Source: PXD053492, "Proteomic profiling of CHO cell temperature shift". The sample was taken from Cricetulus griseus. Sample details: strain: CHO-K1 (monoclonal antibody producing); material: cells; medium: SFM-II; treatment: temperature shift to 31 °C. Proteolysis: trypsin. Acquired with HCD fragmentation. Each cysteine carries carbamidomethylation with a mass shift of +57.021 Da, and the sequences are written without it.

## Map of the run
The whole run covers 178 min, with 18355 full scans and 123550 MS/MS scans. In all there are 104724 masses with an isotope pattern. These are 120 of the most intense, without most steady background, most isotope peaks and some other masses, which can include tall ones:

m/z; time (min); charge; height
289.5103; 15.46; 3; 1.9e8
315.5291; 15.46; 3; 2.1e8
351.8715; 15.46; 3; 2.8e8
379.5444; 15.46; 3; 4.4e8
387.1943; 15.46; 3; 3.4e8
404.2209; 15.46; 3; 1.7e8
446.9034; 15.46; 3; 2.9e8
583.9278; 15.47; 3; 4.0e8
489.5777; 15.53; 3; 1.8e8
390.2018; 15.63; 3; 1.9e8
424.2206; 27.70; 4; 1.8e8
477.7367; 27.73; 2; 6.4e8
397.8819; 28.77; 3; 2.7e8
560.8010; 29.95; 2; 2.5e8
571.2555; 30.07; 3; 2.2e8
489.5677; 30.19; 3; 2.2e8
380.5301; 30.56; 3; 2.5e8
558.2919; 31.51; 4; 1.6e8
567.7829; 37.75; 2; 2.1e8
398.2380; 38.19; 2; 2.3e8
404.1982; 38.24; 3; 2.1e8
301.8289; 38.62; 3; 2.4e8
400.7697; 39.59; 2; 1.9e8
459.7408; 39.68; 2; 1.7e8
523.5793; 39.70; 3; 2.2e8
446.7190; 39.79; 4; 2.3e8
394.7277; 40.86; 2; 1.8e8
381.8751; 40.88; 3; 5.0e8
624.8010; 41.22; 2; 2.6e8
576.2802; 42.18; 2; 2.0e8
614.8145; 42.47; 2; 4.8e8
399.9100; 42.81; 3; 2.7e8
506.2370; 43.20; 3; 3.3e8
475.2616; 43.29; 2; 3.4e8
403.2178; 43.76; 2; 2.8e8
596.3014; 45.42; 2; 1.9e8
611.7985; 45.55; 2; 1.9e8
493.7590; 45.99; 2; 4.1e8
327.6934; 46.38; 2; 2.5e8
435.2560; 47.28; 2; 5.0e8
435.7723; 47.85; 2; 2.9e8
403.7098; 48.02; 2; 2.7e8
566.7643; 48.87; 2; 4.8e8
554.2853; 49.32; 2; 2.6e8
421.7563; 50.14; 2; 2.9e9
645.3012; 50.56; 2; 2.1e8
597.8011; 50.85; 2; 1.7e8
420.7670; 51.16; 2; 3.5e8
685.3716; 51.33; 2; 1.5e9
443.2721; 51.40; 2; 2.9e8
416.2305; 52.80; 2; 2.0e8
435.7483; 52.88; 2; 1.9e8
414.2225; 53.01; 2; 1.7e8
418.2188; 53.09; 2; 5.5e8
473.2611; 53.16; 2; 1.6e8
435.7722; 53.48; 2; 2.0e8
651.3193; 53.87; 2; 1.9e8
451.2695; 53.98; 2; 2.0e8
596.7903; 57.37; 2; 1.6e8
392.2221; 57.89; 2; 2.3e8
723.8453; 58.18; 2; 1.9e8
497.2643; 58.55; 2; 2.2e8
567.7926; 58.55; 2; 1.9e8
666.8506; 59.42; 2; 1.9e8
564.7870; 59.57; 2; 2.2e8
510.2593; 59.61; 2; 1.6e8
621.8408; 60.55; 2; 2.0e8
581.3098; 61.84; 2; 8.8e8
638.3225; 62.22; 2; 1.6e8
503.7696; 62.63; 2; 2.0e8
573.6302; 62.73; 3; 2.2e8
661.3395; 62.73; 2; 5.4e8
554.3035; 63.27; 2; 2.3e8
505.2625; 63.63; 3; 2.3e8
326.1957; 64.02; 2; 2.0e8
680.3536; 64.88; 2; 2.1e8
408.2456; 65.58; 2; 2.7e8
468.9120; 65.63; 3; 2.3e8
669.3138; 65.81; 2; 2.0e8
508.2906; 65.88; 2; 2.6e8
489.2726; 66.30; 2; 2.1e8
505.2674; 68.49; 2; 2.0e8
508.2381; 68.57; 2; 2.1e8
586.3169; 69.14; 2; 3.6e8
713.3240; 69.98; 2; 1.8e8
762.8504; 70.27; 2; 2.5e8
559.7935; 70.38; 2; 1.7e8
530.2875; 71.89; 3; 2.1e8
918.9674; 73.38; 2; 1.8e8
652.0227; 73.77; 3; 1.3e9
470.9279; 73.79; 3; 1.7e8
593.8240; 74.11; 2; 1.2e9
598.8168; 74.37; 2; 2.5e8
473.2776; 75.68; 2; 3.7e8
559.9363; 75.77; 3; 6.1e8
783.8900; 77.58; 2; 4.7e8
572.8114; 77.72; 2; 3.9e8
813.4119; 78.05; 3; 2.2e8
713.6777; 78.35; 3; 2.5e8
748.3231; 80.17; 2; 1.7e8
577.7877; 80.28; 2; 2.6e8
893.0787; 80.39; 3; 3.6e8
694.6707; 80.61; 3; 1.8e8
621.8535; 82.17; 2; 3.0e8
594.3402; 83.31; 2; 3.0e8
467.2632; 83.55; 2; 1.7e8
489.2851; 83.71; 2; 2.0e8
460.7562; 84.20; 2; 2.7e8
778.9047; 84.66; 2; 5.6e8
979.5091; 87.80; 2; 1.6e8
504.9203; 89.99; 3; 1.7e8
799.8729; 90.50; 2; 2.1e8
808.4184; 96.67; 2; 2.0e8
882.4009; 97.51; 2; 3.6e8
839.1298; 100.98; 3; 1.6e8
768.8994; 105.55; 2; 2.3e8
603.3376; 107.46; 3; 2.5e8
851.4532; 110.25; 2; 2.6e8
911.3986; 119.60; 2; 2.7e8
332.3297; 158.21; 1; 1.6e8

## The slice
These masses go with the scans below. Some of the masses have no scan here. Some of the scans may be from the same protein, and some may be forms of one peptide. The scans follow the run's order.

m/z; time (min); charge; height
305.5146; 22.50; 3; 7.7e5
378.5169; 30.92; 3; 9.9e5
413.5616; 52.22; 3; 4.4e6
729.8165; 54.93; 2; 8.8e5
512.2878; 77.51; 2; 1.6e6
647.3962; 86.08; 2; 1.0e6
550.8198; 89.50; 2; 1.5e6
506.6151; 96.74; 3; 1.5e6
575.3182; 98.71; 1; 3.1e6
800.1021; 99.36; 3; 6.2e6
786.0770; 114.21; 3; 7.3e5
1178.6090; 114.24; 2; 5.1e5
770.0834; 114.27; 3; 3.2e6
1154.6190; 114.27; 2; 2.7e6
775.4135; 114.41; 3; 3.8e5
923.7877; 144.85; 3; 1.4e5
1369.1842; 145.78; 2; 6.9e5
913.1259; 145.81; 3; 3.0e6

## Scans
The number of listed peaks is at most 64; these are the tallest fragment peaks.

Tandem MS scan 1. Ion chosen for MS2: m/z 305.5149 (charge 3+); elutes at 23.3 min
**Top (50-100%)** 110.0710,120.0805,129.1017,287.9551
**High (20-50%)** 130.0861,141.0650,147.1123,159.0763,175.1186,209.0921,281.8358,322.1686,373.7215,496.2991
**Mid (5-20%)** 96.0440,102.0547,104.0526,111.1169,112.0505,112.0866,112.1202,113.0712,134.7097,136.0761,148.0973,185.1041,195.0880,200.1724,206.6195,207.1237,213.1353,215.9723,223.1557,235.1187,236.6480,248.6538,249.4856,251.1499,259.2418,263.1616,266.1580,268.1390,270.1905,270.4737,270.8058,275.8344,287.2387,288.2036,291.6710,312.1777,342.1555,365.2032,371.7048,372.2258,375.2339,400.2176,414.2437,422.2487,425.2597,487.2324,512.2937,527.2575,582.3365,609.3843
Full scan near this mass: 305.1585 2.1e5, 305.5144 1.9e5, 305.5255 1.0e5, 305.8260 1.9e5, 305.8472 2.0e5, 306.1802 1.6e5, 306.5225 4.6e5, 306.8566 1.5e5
Fragment assignments:
110.0710 imm(H)
373.7215 y6(2+)
281.8358 y7(3+)
175.1186 y1
496.2991 y4
609.3843 y5
288.2036 y2
112.0866 imm(R-NH3)
249.4856 y6(3+)
425.2597 y3
248.6538 y4(2+)
422.2487 y7(2+)
270.1905 y2-H2O
213.1353 y3(2+)
Best match: APHLAHLR [almost certain, 99%]

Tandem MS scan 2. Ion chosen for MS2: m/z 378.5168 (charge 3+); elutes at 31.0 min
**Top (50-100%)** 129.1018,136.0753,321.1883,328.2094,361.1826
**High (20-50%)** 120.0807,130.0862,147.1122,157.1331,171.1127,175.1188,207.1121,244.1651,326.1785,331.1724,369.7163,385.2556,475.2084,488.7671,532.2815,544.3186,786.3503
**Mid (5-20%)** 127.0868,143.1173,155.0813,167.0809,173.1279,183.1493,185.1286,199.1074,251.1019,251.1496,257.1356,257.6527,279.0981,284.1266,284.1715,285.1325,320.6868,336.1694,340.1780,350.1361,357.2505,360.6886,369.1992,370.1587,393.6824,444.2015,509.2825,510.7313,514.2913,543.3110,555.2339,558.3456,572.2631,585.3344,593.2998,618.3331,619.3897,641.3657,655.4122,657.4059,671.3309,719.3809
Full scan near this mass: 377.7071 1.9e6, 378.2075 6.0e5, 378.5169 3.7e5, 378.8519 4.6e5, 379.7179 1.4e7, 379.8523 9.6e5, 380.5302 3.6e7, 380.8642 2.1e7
Fragment assignments:
136.0753 imm(Y)
129.1018 y1-H2O
786.3503 y6
147.1122 y1
475.2084 y7(2+)
130.0862 y1-NH3
157.1331 a2
671.3309 y5
510.7313 y8(2+)
444.2015 y3
393.6824 y6(2+)
284.1715 y2
572.2631 y4
350.1361 AYD internal
336.1694 y5(2+)
185.1286 b2
555.2339 y4-NH3
Best match: LAYDVQCHK [almost certain, 99%]

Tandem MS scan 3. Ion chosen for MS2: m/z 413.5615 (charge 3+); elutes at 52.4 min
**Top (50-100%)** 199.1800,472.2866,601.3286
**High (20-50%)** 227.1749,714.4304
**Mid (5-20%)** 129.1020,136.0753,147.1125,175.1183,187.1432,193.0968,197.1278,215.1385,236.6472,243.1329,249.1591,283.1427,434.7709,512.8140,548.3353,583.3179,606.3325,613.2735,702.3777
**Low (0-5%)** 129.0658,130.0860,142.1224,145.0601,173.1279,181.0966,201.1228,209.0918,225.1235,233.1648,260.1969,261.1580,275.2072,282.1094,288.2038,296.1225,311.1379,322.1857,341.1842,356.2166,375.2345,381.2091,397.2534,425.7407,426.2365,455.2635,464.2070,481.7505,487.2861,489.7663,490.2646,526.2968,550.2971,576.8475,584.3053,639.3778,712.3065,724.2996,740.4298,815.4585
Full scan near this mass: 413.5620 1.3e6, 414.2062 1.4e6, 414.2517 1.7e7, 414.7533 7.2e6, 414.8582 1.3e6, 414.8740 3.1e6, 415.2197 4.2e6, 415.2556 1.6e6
Fragment assignments:
601.3286 y5
136.0753 imm(Y)
583.3179 y5-H2O
129.1020 y1-H2O
702.3777 y6
147.1125 y1
233.1648 a2
815.4585 y7
130.0860 y1-NH3
487.2861 y4
490.2646 y8(2+)+i
489.7663 y8(2+)
426.2365 ITNP internal
261.1580 b2
275.2072 y2
584.3053 y5-NH3
Best match: IFYITNPDKK [almost certain, 99%]

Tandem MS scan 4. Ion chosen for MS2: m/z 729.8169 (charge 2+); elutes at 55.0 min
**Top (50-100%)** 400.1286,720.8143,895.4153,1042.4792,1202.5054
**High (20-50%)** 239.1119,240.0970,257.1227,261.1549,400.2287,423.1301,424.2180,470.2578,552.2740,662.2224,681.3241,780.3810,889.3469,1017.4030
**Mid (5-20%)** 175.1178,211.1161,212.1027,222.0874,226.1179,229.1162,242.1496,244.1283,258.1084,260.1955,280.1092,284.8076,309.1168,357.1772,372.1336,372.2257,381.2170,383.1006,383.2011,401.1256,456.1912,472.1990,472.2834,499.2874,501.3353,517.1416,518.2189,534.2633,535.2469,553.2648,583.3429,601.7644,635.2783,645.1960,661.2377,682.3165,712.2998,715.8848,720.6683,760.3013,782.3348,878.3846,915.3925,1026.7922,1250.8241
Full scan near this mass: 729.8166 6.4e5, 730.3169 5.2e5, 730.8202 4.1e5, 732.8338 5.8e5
Fragment assignments:
720.8143 p-H2O(2+)
895.4153 y7
1202.5054 y9
400.1286 b3-NH3
1042.4792 y8
681.3241 y5
261.1549 y2
240.0970 b2-NH3
780.3810 y6
424.2180 y3
423.1301 CFD internal
889.3469 b7-H2O
1017.4030 b8-H2O
257.1227 b2
662.2224 b5-NH3
552.2740 y4
239.1119 b2-H2O
760.3013 b6-H2O
535.2469 y4-NH3
661.2377 b5-H2O
229.1162 VE internal
244.1283 y2-NH3
878.3846 y7-NH3
601.7644 y9(2+)
534.2633 y4-H2O
357.1772 VEQ internal
258.1084 EQ internal
472.1990 DVEQ internal
Best match: QQCFDVEQYNK [almost certain, 99%]

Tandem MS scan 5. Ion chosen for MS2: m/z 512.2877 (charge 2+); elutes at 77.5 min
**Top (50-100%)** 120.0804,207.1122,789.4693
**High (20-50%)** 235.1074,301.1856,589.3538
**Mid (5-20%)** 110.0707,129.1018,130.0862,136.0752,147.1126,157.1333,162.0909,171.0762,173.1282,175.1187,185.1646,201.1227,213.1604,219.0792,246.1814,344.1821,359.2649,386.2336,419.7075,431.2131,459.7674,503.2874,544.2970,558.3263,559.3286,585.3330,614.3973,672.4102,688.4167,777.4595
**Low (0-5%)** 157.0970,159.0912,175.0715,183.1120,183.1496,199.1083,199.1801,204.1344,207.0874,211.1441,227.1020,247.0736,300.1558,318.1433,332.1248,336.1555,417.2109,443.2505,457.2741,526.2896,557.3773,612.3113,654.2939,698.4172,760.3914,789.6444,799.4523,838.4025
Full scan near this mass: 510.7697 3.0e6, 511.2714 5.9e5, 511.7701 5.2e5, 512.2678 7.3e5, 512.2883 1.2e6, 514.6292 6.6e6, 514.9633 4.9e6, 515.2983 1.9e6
Fragment assignments:
207.1122 a2
120.0804 imm(F)
789.4693 y7
589.3538 y5
235.1074 b2
147.1126 y1
688.4167 y6
129.1018 y1-H2O
201.1227 TV internal
213.1604 LV internal
185.1646 LV-CO internal
503.2874 p-H2O(2+)
386.2336 y7-H2O(2+)
173.1282 TV-CO internal
344.1821 TEL internal
459.7674 y8-H2O(2+)
130.0862 y1-NH3
431.2131 TVTE internal
359.2649 y3
246.1814 y2
443.2505 VTEL internal
336.1555 b3
318.1433 b3-H2O
760.3914 b7-H2O
183.1120 TV-H2O internal
417.2109 b4-H2O
Best match: SFTVTELVK [almost certain, 99%]

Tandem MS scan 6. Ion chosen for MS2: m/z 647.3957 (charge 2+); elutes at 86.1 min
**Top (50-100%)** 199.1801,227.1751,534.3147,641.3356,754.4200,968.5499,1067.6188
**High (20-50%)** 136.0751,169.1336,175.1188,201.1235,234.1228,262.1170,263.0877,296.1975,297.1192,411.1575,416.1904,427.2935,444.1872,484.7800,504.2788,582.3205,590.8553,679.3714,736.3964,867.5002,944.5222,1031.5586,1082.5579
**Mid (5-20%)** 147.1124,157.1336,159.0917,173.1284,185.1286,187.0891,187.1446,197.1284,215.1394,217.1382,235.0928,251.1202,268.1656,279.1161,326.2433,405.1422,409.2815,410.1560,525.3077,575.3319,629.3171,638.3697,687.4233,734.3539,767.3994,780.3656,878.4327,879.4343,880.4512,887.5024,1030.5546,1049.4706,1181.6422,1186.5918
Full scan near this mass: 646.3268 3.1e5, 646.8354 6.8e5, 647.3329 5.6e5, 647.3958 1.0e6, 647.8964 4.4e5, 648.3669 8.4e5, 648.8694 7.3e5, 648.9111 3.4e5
Fragment assignments:
968.5499 y8
1067.6188 y9
227.1751 b2
641.3356 y5
199.1801 a2
754.4200 y6
534.3147 y9(2+)
867.5002 y7
590.8553 y10(2+)
175.1188 y1
484.7800 y8(2+)
504.2788 y4
427.2935 b4
201.1235 VT internal
173.1284 VT-CO internal
409.2815 b4-H2O
187.1446 TL-CO internal
215.1394 TL internal
326.2433 b3
525.3077 y9-H2O(2+)
197.1284 TL-H2O internal
Best match: ILVTLLHSLER [almost certain, 99%]

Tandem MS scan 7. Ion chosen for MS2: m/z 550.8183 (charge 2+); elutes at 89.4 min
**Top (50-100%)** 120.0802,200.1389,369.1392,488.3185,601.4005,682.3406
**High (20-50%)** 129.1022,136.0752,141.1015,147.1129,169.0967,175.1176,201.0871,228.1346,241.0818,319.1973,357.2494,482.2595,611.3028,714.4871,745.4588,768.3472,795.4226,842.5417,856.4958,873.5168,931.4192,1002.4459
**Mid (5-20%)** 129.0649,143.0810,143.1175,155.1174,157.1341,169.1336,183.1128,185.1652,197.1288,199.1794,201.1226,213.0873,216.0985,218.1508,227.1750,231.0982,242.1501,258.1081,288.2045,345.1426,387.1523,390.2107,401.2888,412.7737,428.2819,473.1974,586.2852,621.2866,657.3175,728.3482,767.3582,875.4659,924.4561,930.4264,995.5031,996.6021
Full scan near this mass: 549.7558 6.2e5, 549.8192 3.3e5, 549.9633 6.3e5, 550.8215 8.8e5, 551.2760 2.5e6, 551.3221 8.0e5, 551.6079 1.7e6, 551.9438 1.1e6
Fragment assignments:
601.4005 y5
682.3406 b6-H2O
488.3185 y4
369.1392 b3-H2O
714.4871 y6
842.5417 y7
175.1176 y1
795.4226 b7-H2O
241.0818 b2-H2O
412.7737 y7-H2O(2+)
401.2888 y3
387.1523 b3
231.0982 a2
288.2045 y2
Best match: EEQILSLIR [almost certain, 99%]

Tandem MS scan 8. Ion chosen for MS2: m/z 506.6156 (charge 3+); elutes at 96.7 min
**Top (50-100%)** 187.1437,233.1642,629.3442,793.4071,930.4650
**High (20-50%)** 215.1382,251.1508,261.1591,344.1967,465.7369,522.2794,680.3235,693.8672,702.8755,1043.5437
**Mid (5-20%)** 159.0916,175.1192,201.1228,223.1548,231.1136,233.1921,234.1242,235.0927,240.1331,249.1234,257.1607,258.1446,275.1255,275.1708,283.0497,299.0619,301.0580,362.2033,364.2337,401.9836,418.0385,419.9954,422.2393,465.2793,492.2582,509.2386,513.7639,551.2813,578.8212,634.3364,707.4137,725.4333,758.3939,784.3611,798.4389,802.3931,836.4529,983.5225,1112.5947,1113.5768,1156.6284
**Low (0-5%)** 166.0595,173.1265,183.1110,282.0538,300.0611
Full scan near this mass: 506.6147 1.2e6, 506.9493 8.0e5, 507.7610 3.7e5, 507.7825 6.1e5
Fragment assignments:
233.1642 a2
629.3442 y10(2+)
930.4650 y7
187.1437 TI-CO internal
793.4071 y6
522.2794 y8(2+)
465.7369 y7(2+)
702.8755 y11(2+)
1043.5437 y8
215.1382 TI internal
693.8672 y11-H2O(2+)
344.1967 b3-H2O
251.1508 LH internal
261.1591 b2
680.3235 y5
578.8212 y9(2+)
249.1234 FT internal
258.1446 y2-NH3
465.2793 TILH internal
551.2813 y4
364.2337 ILH internal
223.1548 LH-CO internal
257.1607 y2-H2O
231.1136 FT-H2O internal
422.2393 y3
725.4333 b6
275.1708 y2
1156.6284 y9
362.2033 b3
513.7639 y8-NH3(2+)
Best match: LFTILHLEEFQK [almost certain, 99%]

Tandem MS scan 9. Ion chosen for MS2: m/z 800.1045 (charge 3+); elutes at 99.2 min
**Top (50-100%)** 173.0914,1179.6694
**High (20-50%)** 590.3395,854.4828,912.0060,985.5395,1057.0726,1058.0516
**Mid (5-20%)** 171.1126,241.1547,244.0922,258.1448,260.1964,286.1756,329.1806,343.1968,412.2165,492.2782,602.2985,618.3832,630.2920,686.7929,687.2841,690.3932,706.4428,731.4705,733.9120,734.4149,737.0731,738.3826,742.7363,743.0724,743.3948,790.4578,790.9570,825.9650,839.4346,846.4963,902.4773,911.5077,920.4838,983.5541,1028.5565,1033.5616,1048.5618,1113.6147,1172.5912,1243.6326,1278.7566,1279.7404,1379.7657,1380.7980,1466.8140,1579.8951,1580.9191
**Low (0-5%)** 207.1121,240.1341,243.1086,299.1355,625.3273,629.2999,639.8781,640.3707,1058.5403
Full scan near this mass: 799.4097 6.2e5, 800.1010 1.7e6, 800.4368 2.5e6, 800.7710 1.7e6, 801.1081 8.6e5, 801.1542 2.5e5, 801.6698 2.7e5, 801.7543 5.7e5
Fragment assignments:
1179.6694 y11
173.0914 b2
1057.0726 y21(2+)
590.3395 y11(2+)
912.0060 y18(2+)+i
854.4828 y17(2+)
1466.8140 y14
911.5077 y18(2+)
492.2782 y9(2+)
790.9570 y15(2+)+i
734.4149 y14(2+)+i
1048.5618 y21-NH3(2+)
983.5541 y9
743.0724 y22(3+)+i
846.4963 y8
733.9120 y14(2+)
790.4578 y15(2+)
260.1964 y2
1278.7566 y12
731.4705 y7
1113.6147 y22(2+)
286.1756 b3
1028.5565 y20(2+)
1379.7657 y13
1579.8951 y15
742.7363 y22(3+)
690.3932 y13(2+)
412.2165 b5-H2O
618.3832 y6
258.1448 IGS internal
329.1806 AIGS internal
343.1968 b4
171.1126 IG internal
825.9650 y16(2+)
639.8781 y12(2+)
240.1341 IGS-H2O internal
243.1086 NGA internal
Best match: TAIGSFNGALSTVPVHDLGTTVIK [almost certain, 99%]

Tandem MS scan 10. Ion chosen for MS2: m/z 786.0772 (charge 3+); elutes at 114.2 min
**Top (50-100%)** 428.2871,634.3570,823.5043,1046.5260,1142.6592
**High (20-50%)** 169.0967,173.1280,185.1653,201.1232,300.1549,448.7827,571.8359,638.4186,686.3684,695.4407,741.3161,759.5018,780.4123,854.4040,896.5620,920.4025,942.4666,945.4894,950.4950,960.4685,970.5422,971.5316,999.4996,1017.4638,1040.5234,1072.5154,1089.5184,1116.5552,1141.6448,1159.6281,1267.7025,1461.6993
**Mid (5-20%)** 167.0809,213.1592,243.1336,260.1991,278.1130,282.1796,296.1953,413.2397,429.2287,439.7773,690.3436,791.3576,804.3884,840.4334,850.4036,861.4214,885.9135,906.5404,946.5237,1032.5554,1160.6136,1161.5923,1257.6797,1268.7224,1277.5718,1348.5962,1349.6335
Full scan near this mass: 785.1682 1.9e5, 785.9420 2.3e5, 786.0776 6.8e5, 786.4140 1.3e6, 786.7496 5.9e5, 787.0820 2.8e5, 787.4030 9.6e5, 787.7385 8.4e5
Fragment assignments:
428.2871 y4
823.5043 y9
634.3570 y13(2+)
970.5422 y10
695.4407 y7
942.4666 b9-H2O
780.4123 p-NH3(3+)
185.1653 a2
638.4186 y6
1089.5184 b10
1072.5154 b10-NH3
960.4685 b9
1267.7025 y13
861.4214 b8
906.5404 y10-CH4SO
213.1592 b2
804.3884 b7
260.1991 y2
282.1796 b3-H2O
Best match: IVSW[+31.9898]SQAGVEPSIM[+15.9949]GAGPIPAIK [highly likely, 85%]; else something unlisted [less likely, 15%]

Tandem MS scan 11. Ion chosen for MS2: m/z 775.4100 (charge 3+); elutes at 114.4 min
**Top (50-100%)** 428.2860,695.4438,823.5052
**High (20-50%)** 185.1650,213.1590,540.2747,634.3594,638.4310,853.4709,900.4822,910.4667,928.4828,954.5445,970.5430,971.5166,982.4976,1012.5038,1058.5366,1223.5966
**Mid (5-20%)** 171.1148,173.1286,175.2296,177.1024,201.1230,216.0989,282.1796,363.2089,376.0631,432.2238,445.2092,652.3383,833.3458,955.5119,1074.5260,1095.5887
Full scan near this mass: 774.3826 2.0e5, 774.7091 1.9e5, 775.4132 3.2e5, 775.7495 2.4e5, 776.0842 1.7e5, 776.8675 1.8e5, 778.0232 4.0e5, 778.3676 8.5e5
Against scan 10, the neutral mass is about 32.00 Da lighter. Recurring here: scan 10's b2, y4, y6, y7, y9, y10 and y13(2+). Shifted by that mass: scan 10's b9 to 928.4828.
Fragment assignments:
823.5052 y9
428.2860 y4
695.4438 y7
638.4310 y6
185.1650 a2
213.1590 b2
970.5430 y10
634.3594 y13(2+)
910.4667 b9-H2O
1223.5966 b12-H2O
928.4828 b9
173.1286 SI-CO internal
201.1230 SI internal
282.1796 b3-H2O
445.2092 PSIM[+15.9949] internal
216.0989 SQ internal
Best match: IVSWSQAGVEPSIM[+15.9949]GAGPIPAIK [highly likely, 90%]

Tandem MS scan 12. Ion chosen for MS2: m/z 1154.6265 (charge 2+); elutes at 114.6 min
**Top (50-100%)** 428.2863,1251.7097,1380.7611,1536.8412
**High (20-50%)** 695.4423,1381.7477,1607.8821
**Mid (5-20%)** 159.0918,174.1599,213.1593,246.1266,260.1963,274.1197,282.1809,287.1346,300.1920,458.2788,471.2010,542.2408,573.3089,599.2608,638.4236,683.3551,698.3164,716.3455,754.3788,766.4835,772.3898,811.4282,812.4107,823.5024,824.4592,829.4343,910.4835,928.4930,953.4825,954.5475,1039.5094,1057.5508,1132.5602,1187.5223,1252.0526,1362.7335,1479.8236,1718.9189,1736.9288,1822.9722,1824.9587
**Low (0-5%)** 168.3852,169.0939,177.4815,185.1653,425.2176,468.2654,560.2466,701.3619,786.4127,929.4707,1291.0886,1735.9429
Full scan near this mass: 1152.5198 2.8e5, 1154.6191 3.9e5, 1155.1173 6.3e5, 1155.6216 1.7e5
Against scan 11, the neutral mass is about 15.97 Da lighter. Shared peaks include scan 11's b2, b9, y4, y6, y7 and y9.
Fragment assignments:
1251.7097 y13
428.2863 y4
1380.7611 y14
1536.8412 y16
1607.8821 y17
695.4423 y7
954.5475 y10
1822.9722 y19
159.0918 imm(W)
823.5024 y9
274.1197 SW internal
1479.8236 y15
300.1920 b3
638.4236 y6
754.3788 b7-H2O
282.1809 b3-H2O
1362.7335 y14-H2O
213.1593 b2
766.4835 y8
772.3898 b7
683.3551 b6-H2O
910.4835 b9-H2O
287.1346 SQA internal
1718.9189 y18-NH3
260.1963 y2
928.4930 b9
1039.5094 b10-H2O
573.3089 b5
1735.9429 y18
468.2654 b4-H2O
701.3619 b6
185.1653 a2
Best match: IVSWSQAGVEPSIMGAGPIPAIK [highly likely, 90%]

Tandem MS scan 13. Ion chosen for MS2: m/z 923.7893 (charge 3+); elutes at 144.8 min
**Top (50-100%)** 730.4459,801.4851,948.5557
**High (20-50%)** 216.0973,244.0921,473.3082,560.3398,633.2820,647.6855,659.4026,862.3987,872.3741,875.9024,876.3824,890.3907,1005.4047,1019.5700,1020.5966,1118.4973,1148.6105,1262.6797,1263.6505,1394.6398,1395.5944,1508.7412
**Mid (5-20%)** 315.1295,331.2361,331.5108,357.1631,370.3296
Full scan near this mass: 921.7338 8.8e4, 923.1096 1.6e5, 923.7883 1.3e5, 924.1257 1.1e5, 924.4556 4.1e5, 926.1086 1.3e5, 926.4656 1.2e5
Fragment assignments:
948.5557 y10
801.4851 y9
730.4459 y8
1019.5700 y11
1005.4047 b9
1118.4973 b10
1262.6797 y13
560.3398 y6
659.4026 y7
244.0921 NE internal
1148.6105 y12
862.3987 a8
890.3907 b8
216.0973 NE-CO internal
872.3741 b8-H2O
473.3082 y5
331.2361 y3
315.1295 NEA internal
Best match: AGW[+31.9898]SLEDVDLFEINEAFAAVSAAIAK [more likely than not, 80%]; else something unlisted [less likely, 20%]

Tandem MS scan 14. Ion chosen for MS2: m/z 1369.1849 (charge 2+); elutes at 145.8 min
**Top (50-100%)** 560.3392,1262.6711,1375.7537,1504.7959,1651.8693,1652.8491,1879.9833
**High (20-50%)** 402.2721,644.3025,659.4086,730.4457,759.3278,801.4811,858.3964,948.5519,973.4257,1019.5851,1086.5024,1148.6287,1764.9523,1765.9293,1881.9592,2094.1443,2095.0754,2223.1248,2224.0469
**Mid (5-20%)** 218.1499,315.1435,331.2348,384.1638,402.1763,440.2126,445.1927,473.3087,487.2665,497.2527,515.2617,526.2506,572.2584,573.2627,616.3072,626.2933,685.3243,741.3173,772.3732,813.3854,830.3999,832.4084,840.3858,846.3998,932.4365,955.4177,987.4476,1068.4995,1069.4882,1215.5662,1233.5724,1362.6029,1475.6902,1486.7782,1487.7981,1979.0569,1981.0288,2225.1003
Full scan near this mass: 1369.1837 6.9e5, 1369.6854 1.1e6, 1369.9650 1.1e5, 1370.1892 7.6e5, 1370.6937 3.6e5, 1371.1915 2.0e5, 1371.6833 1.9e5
Fragment assignments:
1651.8693 y16
1262.6711 y13
1504.7959 y15
1879.9833 y18
1375.7537 y14
560.3392 y6
801.4811 y9
730.4457 y8
973.4257 b9
1764.9523 y17
1019.5851 y11
858.3964 b8
759.3278 b7
948.5519 y10
1148.6287 y12
659.4086 y7
1086.5024 b10
402.2721 y4
2223.1248 y21
644.3025 b6
741.3173 b7-H2O
1979.0569 y19
840.3858 b8-H2O
487.2665 a5
497.2527 b5-H2O
515.2617 b5
1233.5724 b11
830.3999 a8
315.1435 b3
402.1763 b4
331.2348 y3
1362.6029 b12
218.1499 y2
616.3072 a6
626.2933 b6-H2O
473.3087 y5
1068.4995 b10-H2O
1475.6902 b13
1215.5662 b11-H2O
384.1638 b4-H2O
955.4177 b9-H2O
1486.7782 y15-H2O
445.1927 SLED internal
Best match: AGWSLEDVDLFEINEAFAAVSAAIAK [almost certain, 99%]

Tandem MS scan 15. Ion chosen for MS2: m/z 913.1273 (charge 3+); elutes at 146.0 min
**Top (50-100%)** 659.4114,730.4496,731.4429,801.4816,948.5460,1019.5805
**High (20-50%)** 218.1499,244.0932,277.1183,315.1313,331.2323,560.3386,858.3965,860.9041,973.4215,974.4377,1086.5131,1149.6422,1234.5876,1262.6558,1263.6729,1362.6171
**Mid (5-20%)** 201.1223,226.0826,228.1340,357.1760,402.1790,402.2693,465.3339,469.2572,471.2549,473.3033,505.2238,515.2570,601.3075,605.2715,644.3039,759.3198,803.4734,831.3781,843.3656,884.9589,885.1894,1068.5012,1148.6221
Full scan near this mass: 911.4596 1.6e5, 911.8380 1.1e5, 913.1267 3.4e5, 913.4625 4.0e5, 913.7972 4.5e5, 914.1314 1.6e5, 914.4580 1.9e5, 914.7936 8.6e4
Same neutral mass as scan 14, in a different charge state and at about the same time. Shared peaks include scan 14's y6, y7, y8, y9, y10, y11, y12 and y13.
Fragment assignments:
948.5460 y10
801.4816 y9
730.4496 y8
1019.5805 y11
659.4114 y7
560.3386 y6
244.0932 NE internal
218.1499 y2
331.2323 y3
277.1183 FE internal
973.4215 b9
1362.6171 b12
1086.5131 b10
1262.6558 y13
858.3965 b8
315.1313 NEA internal
357.1760 EIN internal
402.2693 y4
1148.6221 y12
759.3198 b7
473.3033 y5
644.3039 b6
226.0826 NE-H2O internal
201.1223 y2-NH3
1068.5012 b10-H2O
402.1790 b4
228.1340 IN internal
505.2238 DLFE internal
515.2570 b5
Best match: AGWSLEDVDLFEINEAFAAVSAAIAK [almost certain, 99%]

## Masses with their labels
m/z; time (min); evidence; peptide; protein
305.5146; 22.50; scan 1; APHLAHLR; Acetyl-CoA acetyltransferase, cytosolic (G3HGP4)
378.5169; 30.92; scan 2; LAYDVQCHK; Calcium uniporter protein (A0A8C2M3L4)
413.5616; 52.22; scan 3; IFYITNPDKK; Lactb2
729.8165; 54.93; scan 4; QQCFDVEQYNK; Calcium uniporter protein (A0A8C2M3L4)
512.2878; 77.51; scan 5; SFTVTELVK; Lactb2
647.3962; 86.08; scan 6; ILVTLLHSLER; Acetyl-CoA acetyltransferase, cytosolic (G3HGP4)
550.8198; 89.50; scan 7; EEQILSLIR; Lactb2
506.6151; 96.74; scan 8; LFTILHLEEFQK; Calcium uniporter protein (A0A8C2M3L4)
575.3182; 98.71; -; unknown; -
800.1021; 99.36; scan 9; TAIGSFNGALSTVPVHDLGTTVIK; Acetyl-CoA acetyltransferase, cytosolic (G3HGP4)
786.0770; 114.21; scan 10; IVSW[+31.9898]SQAGVEPSIM[+15.9949]GAGPIPAIK; Acetyl-CoA acetyltransferase, cytosolic (G3HGP4)
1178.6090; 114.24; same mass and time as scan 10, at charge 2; IVSW[+31.9898]SQAGVEPSIM[+15.9949]GAGPIPAIK; Acetyl-CoA acetyltransferase, cytosolic (G3HGP4)
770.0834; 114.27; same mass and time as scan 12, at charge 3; IVSWSQAGVEPSIMGAGPIPAIK; Acetyl-CoA acetyltransferase, cytosolic (G3HGP4)
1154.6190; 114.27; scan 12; IVSWSQAGVEPSIMGAGPIPAIK; Acetyl-CoA acetyltransferase, cytosolic (G3HGP4)
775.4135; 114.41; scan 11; IVSWSQAGVEPSIM[+15.9949]GAGPIPAIK; Acetyl-CoA acetyltransferase, cytosolic (G3HGP4)
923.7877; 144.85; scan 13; AGW[+31.9898]SLEDVDLFEINEAFAAVSAAIAK (uncertain); Acetyl-CoA acetyltransferase, cytosolic (G3HGP4), if the peptide is right
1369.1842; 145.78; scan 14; AGWSLEDVDLFEINEAFAAVSAAIAK; Acetyl-CoA acetyltransferase, cytosolic (G3HGP4)
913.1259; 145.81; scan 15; AGWSLEDVDLFEINEAFAAVSAAIAK; Acetyl-CoA acetyltransferase, cytosolic (G3HGP4)

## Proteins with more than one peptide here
- Scans 1, 6, 9, 10, 11, 12, 14 and 15: 5 peptides of Acetyl-CoA acetyltransferase, cytosolic (LOC100760000, G3HGP4). These scans cover residues 16-39, 125-132, 280-302, 308-333 and 362-372 of its 397 residues. Scan 13 may belong here too.
- Scans 2, 4 and 8: 3 peptides of Calcium uniporter protein (A0A8C2M3L4). These scans cover residues 143-151, 173-184 and 296-306 of its 337 residues.
- Scans 3, 5 and 7: 3 peptides of Endoribonuclease LACTB2 (Lactb2, A0A3L7I950). These scans cover residues 223-231, 237-245 and 276-285 of its 290 residues.